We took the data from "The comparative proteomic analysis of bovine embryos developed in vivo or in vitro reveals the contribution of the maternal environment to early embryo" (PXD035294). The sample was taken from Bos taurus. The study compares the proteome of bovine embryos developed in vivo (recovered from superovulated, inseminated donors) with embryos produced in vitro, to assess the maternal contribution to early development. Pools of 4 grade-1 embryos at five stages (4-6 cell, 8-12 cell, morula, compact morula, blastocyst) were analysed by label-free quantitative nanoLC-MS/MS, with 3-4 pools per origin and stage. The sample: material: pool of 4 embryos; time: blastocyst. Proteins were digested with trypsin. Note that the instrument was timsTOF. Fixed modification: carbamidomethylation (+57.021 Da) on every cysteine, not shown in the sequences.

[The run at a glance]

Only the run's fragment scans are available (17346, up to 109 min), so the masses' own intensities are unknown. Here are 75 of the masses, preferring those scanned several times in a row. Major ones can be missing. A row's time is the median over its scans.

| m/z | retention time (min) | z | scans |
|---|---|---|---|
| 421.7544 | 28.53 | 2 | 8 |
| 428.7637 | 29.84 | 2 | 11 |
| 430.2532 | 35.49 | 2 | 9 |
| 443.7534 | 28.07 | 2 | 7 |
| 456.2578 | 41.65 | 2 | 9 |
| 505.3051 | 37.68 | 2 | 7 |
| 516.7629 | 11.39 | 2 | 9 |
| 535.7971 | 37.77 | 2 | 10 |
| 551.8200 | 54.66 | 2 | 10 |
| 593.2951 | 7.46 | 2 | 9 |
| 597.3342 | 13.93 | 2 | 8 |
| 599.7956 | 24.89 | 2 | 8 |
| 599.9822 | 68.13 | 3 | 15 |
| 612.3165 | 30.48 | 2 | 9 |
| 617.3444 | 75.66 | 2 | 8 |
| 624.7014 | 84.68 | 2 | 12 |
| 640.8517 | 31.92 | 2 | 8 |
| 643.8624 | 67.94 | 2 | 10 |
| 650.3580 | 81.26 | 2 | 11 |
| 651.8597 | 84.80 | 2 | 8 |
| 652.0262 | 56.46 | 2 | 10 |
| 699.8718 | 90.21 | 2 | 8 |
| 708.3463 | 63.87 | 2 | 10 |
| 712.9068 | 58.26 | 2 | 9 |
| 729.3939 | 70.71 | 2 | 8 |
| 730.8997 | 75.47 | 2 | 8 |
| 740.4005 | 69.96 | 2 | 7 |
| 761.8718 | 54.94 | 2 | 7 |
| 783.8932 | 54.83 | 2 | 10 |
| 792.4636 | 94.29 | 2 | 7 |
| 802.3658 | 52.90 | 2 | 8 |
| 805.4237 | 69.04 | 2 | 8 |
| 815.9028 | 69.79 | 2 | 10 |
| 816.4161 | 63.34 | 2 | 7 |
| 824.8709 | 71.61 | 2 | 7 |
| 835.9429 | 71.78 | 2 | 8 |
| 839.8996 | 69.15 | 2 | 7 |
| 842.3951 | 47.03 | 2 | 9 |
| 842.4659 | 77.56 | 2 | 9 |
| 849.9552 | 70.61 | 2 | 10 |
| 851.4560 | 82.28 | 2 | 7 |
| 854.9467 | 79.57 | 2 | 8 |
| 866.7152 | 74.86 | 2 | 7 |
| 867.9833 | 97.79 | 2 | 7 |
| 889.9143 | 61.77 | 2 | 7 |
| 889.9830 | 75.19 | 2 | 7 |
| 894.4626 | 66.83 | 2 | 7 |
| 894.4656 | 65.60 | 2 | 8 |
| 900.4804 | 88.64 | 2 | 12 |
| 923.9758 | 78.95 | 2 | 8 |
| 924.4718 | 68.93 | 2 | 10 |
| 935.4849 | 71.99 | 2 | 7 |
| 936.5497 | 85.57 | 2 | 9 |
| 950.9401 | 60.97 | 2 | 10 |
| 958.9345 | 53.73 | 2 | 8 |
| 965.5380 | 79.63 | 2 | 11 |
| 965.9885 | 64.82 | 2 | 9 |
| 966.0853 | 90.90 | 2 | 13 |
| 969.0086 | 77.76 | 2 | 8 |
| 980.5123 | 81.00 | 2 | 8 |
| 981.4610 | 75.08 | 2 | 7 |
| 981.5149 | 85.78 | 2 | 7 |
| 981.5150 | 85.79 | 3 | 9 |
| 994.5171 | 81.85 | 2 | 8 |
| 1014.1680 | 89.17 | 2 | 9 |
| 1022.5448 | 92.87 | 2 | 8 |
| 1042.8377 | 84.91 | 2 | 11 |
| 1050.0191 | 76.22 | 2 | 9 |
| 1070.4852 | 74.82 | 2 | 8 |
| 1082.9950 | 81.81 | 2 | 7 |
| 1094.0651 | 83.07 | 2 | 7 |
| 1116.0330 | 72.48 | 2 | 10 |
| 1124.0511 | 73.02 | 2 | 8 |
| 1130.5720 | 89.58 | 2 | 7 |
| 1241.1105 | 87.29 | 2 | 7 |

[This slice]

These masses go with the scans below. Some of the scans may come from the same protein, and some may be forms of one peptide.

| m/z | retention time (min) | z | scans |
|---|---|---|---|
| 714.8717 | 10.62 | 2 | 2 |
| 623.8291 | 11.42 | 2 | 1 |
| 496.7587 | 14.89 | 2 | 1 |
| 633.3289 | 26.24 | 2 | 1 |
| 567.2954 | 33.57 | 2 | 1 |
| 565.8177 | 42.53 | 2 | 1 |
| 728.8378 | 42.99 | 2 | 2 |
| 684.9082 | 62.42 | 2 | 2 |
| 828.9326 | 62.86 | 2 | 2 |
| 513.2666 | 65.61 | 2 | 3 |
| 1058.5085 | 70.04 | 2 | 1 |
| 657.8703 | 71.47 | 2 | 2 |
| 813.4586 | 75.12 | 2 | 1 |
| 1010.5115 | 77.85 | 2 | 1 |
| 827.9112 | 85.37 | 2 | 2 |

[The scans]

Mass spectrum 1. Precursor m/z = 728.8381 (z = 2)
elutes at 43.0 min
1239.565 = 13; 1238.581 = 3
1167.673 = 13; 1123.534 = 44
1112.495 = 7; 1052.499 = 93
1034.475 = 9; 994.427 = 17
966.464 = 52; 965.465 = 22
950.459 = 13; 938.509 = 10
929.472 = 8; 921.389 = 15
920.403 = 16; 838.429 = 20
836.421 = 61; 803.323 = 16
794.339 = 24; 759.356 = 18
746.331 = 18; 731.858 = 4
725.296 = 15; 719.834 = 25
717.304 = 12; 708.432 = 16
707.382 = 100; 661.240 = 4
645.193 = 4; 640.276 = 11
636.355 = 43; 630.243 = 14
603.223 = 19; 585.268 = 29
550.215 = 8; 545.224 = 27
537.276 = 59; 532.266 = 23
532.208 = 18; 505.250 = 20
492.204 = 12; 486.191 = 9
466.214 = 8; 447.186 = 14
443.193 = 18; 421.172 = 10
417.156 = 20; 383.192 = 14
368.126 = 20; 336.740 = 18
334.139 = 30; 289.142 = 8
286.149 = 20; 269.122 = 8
Identified fragments: y4 at 537.276 | y6 +AV at 707.382 | y7 +E at 836.421 | y8 +E at 965.465 | y9 +S at 1052.499 | y10 +A at 1123.534 | b3 +FAD at 334.139 | b5 +AS at 492.204 | b9 at 920.403 | y2-NH3 at 286.149 | b8-H2O at 803.323 | p-H2O 2+ at 719.834
Rank 1: FADASEEAVSFQR (confident, 99%)
Source protein: CAP-Gly domain containing linker protein 1 (CLIP1, A0A3Q1MMB2)

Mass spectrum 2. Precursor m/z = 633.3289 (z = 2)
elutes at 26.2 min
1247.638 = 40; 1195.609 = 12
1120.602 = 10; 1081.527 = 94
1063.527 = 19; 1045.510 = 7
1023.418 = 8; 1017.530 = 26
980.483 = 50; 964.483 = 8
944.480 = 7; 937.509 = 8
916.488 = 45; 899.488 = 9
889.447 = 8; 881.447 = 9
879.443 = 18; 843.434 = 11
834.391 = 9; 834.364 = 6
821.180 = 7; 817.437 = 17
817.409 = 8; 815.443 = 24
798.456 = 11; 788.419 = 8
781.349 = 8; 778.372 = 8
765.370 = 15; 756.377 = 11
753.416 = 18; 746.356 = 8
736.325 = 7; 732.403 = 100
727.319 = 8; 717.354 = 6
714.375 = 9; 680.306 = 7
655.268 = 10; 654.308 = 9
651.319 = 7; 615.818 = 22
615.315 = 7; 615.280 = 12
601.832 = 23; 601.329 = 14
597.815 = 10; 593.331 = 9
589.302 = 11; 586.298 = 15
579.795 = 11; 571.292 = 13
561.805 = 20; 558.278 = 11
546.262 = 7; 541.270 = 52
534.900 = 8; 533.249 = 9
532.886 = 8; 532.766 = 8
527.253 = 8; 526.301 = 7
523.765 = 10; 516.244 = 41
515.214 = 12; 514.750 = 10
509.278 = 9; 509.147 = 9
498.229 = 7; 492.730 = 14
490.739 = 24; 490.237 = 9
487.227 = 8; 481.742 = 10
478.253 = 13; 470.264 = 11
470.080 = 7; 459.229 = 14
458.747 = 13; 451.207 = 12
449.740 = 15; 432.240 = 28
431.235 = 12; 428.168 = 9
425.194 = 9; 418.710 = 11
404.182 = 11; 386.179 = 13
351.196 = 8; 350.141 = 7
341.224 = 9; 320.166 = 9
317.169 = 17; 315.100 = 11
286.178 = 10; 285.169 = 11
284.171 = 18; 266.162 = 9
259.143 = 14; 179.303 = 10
Identified fragments: y2 +HK at 284.171 | y3 +F at 431.235 | y5 2+ +TT at 317.169 | y6 +V at 732.403 | y7 +M(+15.99) at 879.443 | y8 +T at 980.483 | y8 2+ at 490.739 | y9 +T at 1081.527 | y9 2+ at 541.270 | y10 2+ +L at 597.815 | b3 +ALT at 286.178 | y2-H2O at 266.162 | y7-CH4SO at 815.443 | y8-CH4SO at 916.488 | y8-CH4SO 2+ at 458.747 | y8-H2O 2+ at 481.742 | y9-CH4SO at 1017.530 | y9-H2O at 1063.527 | y9-NH3 2+ at 532.766 | y10-NH3 2+ at 589.302 | b5-H2O at 516.244 | b6-H2O at 615.315 | b8-H2O at 817.409 | b9-H2O at 964.483 | p-CH4SO 2+ at 601.329 | internal-TFH at 386.179 | internal-TTFH at 487.227
Rank 1: ALTTM(+15.99)VTTFHK (confident, 99%)
Source protein: Protein S100 (S100A5, A0AAA9SGE0)

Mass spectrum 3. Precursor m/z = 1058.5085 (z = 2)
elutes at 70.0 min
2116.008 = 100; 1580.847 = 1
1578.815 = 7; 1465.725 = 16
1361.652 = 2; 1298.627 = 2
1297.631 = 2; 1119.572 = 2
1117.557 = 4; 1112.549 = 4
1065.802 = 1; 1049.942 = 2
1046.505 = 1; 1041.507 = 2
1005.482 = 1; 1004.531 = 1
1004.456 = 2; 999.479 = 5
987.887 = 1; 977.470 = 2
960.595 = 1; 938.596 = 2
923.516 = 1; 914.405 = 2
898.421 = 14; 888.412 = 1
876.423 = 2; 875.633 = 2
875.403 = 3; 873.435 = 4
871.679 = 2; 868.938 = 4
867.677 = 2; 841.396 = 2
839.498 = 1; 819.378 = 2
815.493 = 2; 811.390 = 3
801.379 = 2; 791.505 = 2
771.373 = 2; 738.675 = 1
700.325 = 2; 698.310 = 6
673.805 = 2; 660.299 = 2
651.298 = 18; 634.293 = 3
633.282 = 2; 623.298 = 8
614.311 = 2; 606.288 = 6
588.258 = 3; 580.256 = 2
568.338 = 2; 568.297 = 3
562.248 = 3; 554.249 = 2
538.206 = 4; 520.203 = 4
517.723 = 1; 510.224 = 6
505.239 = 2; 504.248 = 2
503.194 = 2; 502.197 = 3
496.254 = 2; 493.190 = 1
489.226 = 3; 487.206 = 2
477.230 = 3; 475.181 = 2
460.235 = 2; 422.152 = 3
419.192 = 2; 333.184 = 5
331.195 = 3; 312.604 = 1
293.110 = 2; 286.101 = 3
Identified fragments: y3 +ASR at 333.184 | y4 +Y at 496.254 | y6 +SD at 698.310 | y7 +L at 811.390 | y8 +S at 898.421 | y9 +T at 999.479 | y10 +L at 1112.549 | y12 +GQ at 1297.631 | y14 +PA at 1465.725 | y15 +L at 1578.815 | y17 2+ +SA at 868.938 | b2 +YE at 293.110 | b5 +SSA at 538.206 | b6 +L at 651.298 | b8 +PA at 819.378 | b9 +G at 876.423 | b10 +Q at 1004.456 | b11 +L at 1117.557 | b5-H2O at 520.203 | b6-H2O at 633.282 | b8-H2O at 801.379 | a6 at 623.298 | p at 2116.008 | y12 13C at 1298.627
Rank 1: YESSALPAGQLTSLSDYASR (confident, 99%)
Source protein: Heat shock protein 75 kDa, mitochondrial (TRAP1, Q2TBI4)

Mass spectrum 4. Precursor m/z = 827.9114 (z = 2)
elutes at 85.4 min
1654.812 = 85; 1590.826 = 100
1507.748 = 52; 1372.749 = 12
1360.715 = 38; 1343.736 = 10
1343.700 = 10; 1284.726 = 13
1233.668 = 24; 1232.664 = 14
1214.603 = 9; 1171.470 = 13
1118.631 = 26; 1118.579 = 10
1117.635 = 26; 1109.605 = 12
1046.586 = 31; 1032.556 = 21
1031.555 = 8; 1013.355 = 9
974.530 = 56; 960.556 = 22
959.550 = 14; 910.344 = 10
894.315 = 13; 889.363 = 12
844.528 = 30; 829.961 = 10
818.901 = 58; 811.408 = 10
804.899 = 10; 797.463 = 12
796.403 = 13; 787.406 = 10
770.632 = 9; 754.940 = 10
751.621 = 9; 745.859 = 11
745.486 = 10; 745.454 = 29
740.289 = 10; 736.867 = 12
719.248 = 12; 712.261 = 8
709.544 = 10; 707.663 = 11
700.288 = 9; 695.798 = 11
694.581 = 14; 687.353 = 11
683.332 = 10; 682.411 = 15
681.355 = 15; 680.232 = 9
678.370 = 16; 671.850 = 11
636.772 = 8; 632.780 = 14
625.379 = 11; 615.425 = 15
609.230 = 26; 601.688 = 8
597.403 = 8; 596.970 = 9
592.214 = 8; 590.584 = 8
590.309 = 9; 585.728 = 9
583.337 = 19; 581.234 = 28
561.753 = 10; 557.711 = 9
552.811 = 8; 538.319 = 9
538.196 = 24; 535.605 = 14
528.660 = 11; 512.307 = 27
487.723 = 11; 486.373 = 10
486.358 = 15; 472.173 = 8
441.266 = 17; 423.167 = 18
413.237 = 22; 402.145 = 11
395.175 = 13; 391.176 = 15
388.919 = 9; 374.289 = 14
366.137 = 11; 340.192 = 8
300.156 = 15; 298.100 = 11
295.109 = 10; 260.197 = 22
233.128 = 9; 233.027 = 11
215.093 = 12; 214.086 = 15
Identified fragments: y2 +LK at 260.197 | y4 +LL at 486.358 | y6 +MQ at 745.454 | y7 +V at 844.528 | y8 +D at 959.550 | y9 +S at 1046.586 | y10 +A at 1117.635 | y11 +D at 1232.664 | y12 +Q at 1360.715 | y13 +M(+15.99) at 1507.748 | b2 +FM(+15.99) at 295.109 | b3 +Q at 423.167 | b4 +D at 538.196 | b5 +A at 609.230 | b8 +SDV at 910.344 | y5-NH3 at 597.403 | y12-NH3 at 1343.700 | y12-H2O 2+ at 671.850 | y13-NH3 2+ at 745.859 | b5-NH3 at 592.214 | a3 at 395.175 | a5 at 581.234 | p-H2O 2+ at 818.901 | p at 1654.812 | y10 13C at 1118.631
Rank 1: FM(+15.99)QDASDVMQLLLK (confident, 99%)
Source protein: Importin 5 (IPO5, A0ABI0P597)

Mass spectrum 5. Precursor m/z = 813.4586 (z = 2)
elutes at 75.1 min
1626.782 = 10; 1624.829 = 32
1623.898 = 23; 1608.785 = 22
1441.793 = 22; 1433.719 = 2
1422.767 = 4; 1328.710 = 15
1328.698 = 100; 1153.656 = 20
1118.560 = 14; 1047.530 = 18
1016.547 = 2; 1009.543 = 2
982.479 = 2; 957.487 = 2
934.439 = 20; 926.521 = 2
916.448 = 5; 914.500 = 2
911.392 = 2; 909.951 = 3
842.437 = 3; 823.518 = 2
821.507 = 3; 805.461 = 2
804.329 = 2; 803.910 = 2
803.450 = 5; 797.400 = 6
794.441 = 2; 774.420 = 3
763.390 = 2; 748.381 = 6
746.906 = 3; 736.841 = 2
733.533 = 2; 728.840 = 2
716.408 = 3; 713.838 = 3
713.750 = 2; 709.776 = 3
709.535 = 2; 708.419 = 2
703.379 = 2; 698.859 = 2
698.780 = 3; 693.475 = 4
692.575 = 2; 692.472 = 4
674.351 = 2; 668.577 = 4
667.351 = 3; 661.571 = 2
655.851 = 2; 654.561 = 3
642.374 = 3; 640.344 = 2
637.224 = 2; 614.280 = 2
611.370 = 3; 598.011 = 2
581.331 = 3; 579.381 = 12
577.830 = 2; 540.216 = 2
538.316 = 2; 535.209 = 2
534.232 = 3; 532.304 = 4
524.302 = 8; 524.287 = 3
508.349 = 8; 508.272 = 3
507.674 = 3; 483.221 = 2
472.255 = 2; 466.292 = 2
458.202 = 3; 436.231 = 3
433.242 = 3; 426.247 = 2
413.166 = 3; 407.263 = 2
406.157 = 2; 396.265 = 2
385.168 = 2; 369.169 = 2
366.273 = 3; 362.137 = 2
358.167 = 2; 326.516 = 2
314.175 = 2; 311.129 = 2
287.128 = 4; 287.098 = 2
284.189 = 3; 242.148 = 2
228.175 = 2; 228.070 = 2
Identified fragments: y4 at 433.242 | y5 +V at 532.304 | y7 +TD at 748.381 | y9 +EG at 934.439 | y10 +L at 1047.530 | y11 +A at 1118.560 | y13 +PL at 1328.710 | y14 +L at 1441.793 | b5 at 508.349 | b6 +A at 579.381 | b7 +L at 692.472 | b8 +E at 821.507 | y9-H2O at 916.448 | y13-H2O 2+ at 655.851 | internal-PLALEG at 581.331
Rank 1: ALLPLALEGTDVGQTK (confident, 99%)
Source protein: Protein unc-45 homolog A (UNC45A, A0AAA9T3T4)

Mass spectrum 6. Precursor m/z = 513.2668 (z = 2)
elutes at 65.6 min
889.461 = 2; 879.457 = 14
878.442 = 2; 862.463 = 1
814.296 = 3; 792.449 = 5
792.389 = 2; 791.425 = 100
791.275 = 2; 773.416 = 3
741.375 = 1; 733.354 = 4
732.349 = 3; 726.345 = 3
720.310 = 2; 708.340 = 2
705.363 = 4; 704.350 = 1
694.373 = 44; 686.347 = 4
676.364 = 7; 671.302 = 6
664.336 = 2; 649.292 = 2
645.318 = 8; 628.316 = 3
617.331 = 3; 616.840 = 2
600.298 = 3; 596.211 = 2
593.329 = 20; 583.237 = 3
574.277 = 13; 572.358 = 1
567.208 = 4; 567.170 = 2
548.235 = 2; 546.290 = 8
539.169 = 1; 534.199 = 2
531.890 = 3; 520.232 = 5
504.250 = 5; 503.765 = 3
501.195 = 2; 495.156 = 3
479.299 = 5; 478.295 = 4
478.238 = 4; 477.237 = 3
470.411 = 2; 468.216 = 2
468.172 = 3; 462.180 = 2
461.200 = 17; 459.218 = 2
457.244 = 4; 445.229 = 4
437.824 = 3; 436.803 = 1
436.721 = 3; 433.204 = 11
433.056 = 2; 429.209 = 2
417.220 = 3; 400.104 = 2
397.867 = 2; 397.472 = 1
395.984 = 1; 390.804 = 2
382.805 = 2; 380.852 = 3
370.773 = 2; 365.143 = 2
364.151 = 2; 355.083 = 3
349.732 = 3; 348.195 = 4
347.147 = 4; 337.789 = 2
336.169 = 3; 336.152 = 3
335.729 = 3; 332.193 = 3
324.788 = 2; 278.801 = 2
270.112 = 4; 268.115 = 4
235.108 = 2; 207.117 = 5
Identified fragments: y5 at 593.329 | y7 +TP at 791.425 | b2 +SF at 235.108 | b3 +T at 336.152 | b4 +P at 433.204 | b5 +A at 504.250 | b7 +VE at 732.349 | y7-H2O at 773.416
Rank 1: SFTPAVEFK (tentative, 40%); alternatively FSPTDFLAK (doubtful, 10%)
Source protein: Protein phosphatase 1 regulatory subunit 36 (PPP1R36, A0AAA9TL28), if the peptide is right

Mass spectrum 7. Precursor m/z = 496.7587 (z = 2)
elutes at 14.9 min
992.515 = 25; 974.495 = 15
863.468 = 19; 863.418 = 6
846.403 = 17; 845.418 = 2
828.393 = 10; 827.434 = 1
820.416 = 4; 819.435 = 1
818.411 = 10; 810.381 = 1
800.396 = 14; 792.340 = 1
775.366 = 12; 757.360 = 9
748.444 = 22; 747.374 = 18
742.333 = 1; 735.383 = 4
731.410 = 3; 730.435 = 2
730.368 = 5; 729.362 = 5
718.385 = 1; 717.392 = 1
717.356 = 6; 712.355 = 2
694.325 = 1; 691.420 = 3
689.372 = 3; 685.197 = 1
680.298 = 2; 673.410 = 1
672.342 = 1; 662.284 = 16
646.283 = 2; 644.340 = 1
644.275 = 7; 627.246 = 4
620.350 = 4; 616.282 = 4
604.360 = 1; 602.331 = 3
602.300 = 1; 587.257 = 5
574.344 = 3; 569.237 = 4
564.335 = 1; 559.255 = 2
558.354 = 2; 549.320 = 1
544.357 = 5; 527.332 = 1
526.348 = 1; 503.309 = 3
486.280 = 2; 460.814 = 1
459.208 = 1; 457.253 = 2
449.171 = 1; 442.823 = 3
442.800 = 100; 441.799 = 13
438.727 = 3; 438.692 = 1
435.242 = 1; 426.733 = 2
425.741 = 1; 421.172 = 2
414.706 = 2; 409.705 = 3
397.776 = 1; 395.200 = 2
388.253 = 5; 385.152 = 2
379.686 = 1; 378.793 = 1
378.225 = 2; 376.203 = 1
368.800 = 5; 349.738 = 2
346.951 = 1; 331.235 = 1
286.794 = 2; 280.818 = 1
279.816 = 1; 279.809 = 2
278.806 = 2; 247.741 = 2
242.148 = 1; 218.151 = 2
Identified fragments: y2 +AK at 218.151 | y3 +L at 331.235 | y4 +G at 388.253 | y5 +R at 544.357 | y6 +F at 691.420 | y7 +G at 748.444 | y8 +D at 863.468 | b4 at 449.171 | b6 +RG at 662.284 | b7 +L at 775.366 | b8 +A at 846.403 | y5-NH3 at 527.332 | y7-NH3 at 731.410 | b5-H2O at 587.257 | b6-H2O at 644.275 | b7-H2O at 757.360 | b8-H2O at 828.393 | b8-H2O 2+ at 414.706 | a4 at 421.172 | a7 at 747.374 | a8 at 818.411 | p at 992.515 | internal-GLA at 242.148
Rank 1: EDGFRGLAK (confident, 99%)
Source protein: Solute carrier family 25 member 3 (SLC25A3, P12234)

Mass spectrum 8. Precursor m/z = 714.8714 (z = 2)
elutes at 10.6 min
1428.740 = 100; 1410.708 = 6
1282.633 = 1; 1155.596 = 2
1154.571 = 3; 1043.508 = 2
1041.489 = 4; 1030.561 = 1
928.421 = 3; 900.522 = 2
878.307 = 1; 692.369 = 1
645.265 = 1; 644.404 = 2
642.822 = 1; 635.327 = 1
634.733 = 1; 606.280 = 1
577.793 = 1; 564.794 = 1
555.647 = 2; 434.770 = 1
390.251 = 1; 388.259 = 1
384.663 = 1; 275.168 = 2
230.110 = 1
Identified fragments: y2 +QK at 275.168 | y3 +L at 388.259 | y7 at 900.522 | b8 at 928.421 | b9 +L at 1041.489 | b10 +L at 1154.571 | b10 2+ at 577.793 | b11 +Q at 1282.633 | y10-NH3 2+ at 635.327 | p at 1428.740
Rank 1: AAQEENRELLQK (fairly confident, 90%)
Source protein: CAP-Gly domain containing linker protein 1 (CLIP1, A0A3Q1MMB2)

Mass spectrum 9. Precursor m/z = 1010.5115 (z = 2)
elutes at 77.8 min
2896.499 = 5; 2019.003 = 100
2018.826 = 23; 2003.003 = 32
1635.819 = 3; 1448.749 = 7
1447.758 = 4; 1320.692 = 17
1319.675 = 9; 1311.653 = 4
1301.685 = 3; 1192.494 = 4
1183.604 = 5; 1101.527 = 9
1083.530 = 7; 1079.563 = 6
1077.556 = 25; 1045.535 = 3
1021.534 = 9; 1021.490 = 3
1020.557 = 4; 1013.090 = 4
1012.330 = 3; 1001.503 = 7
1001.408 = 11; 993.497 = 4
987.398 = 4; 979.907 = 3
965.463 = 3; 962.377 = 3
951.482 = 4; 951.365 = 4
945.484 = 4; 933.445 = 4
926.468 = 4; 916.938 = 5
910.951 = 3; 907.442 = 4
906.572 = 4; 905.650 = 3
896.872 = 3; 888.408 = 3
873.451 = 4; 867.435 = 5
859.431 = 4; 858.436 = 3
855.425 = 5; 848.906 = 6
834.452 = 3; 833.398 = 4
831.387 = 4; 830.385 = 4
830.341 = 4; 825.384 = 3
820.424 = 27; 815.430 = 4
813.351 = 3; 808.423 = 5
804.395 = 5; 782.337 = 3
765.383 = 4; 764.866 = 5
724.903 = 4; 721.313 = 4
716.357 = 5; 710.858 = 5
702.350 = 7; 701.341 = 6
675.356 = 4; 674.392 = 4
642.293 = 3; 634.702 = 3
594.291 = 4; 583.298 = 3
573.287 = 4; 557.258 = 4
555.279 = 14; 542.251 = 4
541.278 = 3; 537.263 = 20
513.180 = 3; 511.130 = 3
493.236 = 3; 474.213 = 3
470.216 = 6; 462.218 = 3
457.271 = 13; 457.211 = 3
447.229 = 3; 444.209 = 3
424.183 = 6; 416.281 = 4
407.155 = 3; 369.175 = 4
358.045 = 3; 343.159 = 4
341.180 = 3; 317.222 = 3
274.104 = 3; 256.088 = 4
Identified fragments: y3 +GLK at 317.222 | y4 +V at 416.281 | y7 +M(+15.99)QE at 820.424 | y9 +TV at 1020.557 | y10 +G at 1077.556 | y12 +EL at 1319.675 | y13 +Q at 1447.758 | b3 +DGT at 274.104 | b5 +IS at 474.213 | b6 +V at 573.287 | b7 +Q at 701.341 | b8 +E at 830.385 | b11 +LGT at 1101.527 | y12-H2O at 1301.685 | y14-NH3 2+ at 765.383 | y15-H2O 2+ at 808.423 | b3-H2O at 256.088 | b4-H2O at 369.175 | b6-H2O at 555.279 | b8-NH3 at 813.351 | b11-H2O at 1083.530 | b12-NH3 at 1183.604 | p-H2O 2+ at 1001.503 | internal-SVQE at 444.209
Rank 1: DGTISVQELGTVM(+15.99)QEVGLK (confident, 99%)
Source protein: CALML5 protein (CALML5, A4IFQ6)

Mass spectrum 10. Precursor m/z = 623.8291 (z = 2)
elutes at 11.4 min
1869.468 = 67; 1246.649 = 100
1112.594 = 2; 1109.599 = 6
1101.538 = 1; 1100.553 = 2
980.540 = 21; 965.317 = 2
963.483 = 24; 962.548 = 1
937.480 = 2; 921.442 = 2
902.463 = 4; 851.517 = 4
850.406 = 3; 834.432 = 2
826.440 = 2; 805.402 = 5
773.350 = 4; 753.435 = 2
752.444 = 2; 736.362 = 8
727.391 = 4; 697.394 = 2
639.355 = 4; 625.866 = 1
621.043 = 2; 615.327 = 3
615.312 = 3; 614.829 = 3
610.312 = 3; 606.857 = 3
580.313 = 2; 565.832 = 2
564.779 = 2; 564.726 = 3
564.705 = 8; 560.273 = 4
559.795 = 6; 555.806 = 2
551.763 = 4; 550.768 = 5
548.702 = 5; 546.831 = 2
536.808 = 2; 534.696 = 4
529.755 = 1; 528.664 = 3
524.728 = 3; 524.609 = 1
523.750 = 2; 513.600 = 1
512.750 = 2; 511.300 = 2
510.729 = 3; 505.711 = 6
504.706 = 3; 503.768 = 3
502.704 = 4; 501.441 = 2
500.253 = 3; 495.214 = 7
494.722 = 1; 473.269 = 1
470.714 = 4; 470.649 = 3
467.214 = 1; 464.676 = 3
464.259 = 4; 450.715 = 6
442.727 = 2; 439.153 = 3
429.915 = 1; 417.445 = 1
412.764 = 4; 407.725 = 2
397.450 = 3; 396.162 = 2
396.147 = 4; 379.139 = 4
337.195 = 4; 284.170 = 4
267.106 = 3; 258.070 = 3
Identified fragments: y2 +HK at 284.170 | y4 +NL at 511.300 | y5 +Q at 639.355 | y6 +L at 752.444 | y7 +V at 851.517 | y8 +E at 980.540 | y9 +E at 1109.599 | b2 +HE at 267.106 | b3 +E at 396.147 | b4 +V at 495.214 | b6 +LQ at 736.362 | b7 +N at 850.406 | b8 +L at 963.483 | b9 +H at 1100.553 | b9 2+ at 550.768 | y8-H2O at 962.548 | p-H2O 2+ at 614.829 | p-NH3 2+ at 615.312 | p at 1246.649 | p-H2O 2+ 13C at 615.327
Rank 1: HEEVLQNLHK (confident, 99%)
Source protein: CAP-Gly domain containing linker protein 1 (CLIP1, A0A3Q1MMB2)

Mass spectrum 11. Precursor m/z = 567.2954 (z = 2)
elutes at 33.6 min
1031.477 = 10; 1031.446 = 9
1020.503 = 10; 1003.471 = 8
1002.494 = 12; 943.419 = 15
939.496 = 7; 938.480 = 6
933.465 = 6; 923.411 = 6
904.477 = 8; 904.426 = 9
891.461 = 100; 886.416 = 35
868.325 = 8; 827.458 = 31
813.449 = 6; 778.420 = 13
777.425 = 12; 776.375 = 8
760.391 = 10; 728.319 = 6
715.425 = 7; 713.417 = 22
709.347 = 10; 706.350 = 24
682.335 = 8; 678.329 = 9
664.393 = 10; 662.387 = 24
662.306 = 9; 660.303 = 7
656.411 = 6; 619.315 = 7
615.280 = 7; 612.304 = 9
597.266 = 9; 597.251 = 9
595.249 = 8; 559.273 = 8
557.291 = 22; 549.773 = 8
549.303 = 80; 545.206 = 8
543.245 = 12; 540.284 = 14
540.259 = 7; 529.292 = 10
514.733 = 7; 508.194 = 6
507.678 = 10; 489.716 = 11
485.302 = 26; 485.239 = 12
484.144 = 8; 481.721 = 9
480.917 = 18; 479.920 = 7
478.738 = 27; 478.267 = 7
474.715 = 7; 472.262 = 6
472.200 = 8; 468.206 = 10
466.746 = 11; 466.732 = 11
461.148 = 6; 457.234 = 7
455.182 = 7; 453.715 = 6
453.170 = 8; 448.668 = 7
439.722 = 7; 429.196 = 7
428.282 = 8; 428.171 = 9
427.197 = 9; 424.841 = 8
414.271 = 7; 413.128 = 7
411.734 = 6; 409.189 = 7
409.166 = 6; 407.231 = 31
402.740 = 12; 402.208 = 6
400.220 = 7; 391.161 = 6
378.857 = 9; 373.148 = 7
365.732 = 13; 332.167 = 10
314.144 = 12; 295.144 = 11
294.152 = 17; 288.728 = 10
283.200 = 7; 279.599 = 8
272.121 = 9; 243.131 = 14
Identified fragments: y2 +M(+15.99)K at 294.152 | y3 +I at 407.231 | y4 +A at 478.267 | y5 +A at 549.303 | y6 +I at 662.387 | y7 +D at 777.425 | y8 +N at 891.461 | y9 +E at 1020.503 | b2 +LE at 243.131 | b4 +ND at 472.200 | y4-CH4SO at 414.271 | y7-CH4SO at 713.417 | y7-NH3 at 760.391 | y8-CH4SO at 827.458 | y9-H2O at 1002.494 | y9-NH3 at 1003.471 | b4-NH3 at 455.182 | b7-H2O at 709.347
Rank 1: LENDIAAIM(+15.99)K (confident, 99%)
Source protein: CAP-Gly domain containing linker protein 1 (CLIP1, A0A3Q1MMB2)

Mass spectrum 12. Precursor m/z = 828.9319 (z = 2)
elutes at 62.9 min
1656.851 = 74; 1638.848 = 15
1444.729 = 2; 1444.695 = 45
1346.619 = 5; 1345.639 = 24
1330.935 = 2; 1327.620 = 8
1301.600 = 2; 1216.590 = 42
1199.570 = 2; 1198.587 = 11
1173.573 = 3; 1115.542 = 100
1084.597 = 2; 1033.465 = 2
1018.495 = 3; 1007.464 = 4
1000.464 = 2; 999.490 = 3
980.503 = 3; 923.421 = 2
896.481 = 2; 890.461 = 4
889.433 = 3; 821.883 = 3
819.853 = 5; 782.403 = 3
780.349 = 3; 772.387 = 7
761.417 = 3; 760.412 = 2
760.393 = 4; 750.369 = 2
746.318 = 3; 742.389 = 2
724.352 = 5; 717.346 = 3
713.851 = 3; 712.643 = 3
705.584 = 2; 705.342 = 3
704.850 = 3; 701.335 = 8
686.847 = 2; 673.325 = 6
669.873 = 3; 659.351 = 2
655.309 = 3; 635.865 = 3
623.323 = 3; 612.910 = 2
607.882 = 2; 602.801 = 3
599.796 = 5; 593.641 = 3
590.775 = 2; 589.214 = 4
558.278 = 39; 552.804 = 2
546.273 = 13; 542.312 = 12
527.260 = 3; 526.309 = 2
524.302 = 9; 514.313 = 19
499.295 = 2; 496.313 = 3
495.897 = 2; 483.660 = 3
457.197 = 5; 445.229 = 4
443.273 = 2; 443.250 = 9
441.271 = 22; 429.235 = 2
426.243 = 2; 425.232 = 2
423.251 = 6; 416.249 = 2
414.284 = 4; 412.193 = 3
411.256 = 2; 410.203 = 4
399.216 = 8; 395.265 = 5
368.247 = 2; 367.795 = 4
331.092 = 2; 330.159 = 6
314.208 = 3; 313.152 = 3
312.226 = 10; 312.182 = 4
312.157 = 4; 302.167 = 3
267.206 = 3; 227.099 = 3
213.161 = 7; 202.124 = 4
Identified fragments: y2 +HR at 312.182 | y3 +S at 399.216 | y4 +F at 546.273 | y5 +L at 659.351 | y6 +T at 760.412 | y7 2+ +E at 445.229 | y8 +E at 1018.495 | y9 +P at 1115.542 | y9 2+ at 558.278 | y10 +T at 1216.590 | y11 +E at 1345.639 | y11 2+ at 673.325 | y12 +V at 1444.695 | y13 2+ +V at 772.387 | b2 +LV at 213.161 | b3 +V at 312.226 | b4 +E at 441.271 | b5 +T at 542.312 | y6-H2O at 742.389 | y10-H2O at 1198.587 | y10-NH3 at 1199.570 | y10-H2O 2+ at 599.796 | y11-H2O at 1327.620 | y12-H2O 2+ at 713.851 | b5-H2O at 524.302 | b9-H2O at 980.503 | p at 1656.851 | internal-VVET at 429.235 | internal-PEETLF at 717.346
Rank 1: LVVETPEETLFSHR (confident, 99%)
Source protein: Hyaluronan and proteoglycan link protein 3 (HAPLN3, A5PK97)

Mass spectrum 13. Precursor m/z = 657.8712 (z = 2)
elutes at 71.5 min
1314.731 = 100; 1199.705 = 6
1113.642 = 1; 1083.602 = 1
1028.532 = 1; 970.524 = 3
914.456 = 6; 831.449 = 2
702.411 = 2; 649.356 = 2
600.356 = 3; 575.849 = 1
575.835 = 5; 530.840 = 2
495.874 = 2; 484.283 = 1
Identified fragments: y6 at 702.411 | y7 +E at 831.449 | y10 +VLR at 1199.705 | y10 2+ at 600.356 | b4 at 484.283 | b8 at 914.456 | y8-NH3 at 970.524 | y9-NH3 at 1083.602 | p-NH3 2+ at 649.356 | p at 1314.731
Rank 1: DVLREATELLR (fairly confident, 90%)
Source protein: Delta-1-pyrroline-5-carboxylate dehydrogenase, mitochondrial (ALDH4A1, A7YWE4)

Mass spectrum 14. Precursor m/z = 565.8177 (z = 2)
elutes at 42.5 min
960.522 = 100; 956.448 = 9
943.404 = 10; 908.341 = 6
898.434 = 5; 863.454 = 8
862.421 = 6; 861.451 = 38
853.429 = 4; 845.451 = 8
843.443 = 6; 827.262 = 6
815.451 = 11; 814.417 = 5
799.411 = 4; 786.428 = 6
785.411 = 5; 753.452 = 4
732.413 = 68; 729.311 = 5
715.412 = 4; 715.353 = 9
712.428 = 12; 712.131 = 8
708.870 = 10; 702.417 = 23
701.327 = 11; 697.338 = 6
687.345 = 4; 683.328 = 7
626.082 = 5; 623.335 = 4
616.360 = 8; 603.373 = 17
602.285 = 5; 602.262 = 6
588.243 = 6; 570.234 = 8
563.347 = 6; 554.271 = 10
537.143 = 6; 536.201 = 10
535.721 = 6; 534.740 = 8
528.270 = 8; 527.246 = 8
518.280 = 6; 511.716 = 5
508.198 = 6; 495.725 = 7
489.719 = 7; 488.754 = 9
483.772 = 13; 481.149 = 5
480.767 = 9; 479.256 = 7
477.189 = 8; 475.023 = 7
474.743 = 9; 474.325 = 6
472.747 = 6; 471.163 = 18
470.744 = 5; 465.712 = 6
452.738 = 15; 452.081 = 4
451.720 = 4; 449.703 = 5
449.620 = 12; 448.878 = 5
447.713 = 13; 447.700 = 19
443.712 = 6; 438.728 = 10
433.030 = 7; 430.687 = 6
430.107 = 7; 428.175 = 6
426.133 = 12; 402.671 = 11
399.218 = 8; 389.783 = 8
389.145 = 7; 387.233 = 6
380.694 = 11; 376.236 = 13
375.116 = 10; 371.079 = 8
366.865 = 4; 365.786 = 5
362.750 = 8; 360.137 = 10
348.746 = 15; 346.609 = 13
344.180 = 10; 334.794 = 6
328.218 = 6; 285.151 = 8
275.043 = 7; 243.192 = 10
Identified fragments: y4 at 474.325 | y5 +E at 603.373 | y6 +E at 732.413 | y7 +E at 861.451 | y8 +V at 960.522 | y8 2+ at 480.767 | b4 at 399.218 | b5 +E at 528.270 | y7-H2O at 843.443 | b8-H2O at 853.429 | internal-ETL at 344.180 | internal-EET at 360.137
Rank 1: AVVEEETLLK (confident, 99%)
Source protein: U3 small nucleolar RNA-associated protein 14 homolog A (UTP14A, Q3T0Q8)

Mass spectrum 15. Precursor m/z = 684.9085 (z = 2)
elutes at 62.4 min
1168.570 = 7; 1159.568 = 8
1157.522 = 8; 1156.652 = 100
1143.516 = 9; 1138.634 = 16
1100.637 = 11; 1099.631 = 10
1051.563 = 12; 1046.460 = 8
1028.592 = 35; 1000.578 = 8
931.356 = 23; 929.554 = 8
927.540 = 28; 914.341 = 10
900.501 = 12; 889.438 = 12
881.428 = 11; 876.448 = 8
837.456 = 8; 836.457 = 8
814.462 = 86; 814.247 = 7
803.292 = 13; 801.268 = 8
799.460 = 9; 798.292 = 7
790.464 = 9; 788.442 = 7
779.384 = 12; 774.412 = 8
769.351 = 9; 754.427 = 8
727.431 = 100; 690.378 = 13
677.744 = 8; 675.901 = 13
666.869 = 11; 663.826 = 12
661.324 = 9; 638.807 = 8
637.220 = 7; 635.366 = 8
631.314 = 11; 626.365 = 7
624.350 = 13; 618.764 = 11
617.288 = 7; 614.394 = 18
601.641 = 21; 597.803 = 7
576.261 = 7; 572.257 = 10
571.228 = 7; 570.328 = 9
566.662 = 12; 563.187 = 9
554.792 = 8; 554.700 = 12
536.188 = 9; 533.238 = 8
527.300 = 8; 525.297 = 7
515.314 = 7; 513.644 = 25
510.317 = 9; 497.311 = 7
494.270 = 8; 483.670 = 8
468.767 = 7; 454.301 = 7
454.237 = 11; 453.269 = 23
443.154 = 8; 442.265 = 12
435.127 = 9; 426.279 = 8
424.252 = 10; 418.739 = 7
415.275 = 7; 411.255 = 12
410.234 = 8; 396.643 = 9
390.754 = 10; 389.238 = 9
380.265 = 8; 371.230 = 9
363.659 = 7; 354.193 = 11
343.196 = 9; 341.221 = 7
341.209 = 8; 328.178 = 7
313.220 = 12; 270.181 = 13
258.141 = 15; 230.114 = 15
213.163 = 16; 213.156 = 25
Identified fragments: y6 at 727.431 | y7 +S at 814.462 | y8 +L at 927.540 | y9 +T at 1028.592 | y10 +A at 1099.631 | y11 +G at 1156.652 | y12 2+ +L at 635.366 | b2 +VL at 213.156 | b3 +G at 270.181 | b4 +A at 341.221 | b5 +T at 442.265 | y2-NH3 at 258.141 | y3-NH3 at 371.230 | y11-H2O at 1138.634 | y12-H2O 2+ at 626.365 | b5-H2O at 424.252 | a4 at 313.220 | p-H2O 2+ at 675.901 | internal-GAT at 230.114 | internal-LGAT at 343.196 | internal-PELI at 453.269 | y10 13C at 1100.637
Rank 1: VLGATLSPELIQK (confident, 99%)
Source protein: Aminopeptidase (NPEPPS, E1BP91)

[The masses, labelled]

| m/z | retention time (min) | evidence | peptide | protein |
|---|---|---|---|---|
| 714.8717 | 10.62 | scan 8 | AAQEENRELLQK | CLIP1 |
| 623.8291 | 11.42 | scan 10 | HEEVLQNLHK | CLIP1 |
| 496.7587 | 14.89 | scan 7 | EDGFRGLAK | SLC25A3 |
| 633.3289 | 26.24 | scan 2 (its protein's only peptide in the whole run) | ALTTM(+15.99)VTTFHK | S100A5 (rests on one peptide) |
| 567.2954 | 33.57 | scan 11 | LENDIAAIM(+15.99)K | CLIP1 |
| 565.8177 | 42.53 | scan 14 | AVVEEETLLK | UTP14A |
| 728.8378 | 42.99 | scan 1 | FADASEEAVSFQR | CLIP1 |
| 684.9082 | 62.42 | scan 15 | VLGATLSPELIQK | NPEPPS |
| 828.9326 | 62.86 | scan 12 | LVVETPEETLFSHR | HAPLN3 |
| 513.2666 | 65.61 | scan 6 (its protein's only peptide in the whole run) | SFTPAVEFK (only a guess) | PPP1R36, if the peptide is right (rests on one peptide) |
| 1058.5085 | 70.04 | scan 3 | YESSALPAGQLTSLSDYASR | TRAP1 |
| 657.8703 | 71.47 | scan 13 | DVLREATELLR | ALDH4A1 |
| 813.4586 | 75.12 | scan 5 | ALLPLALEGTDVGQTK | UNC45A |
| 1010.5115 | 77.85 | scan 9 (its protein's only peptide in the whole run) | DGTISVQELGTVM(+15.99)QEVGLK | CALML5 (rests on one peptide) |
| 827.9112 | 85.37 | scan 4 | FM(+15.99)QDASDVMQLLLK | IPO5 |

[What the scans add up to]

- Scans 1, 8, 10 and 11: 4 peptides of CAP-Gly domain containing linker protein 1 (CLIP1, A0A3Q1MMB2). These scans cover residues 849-861, 915-924, 1029-1038 and 1049-1060 of its 2215 residues.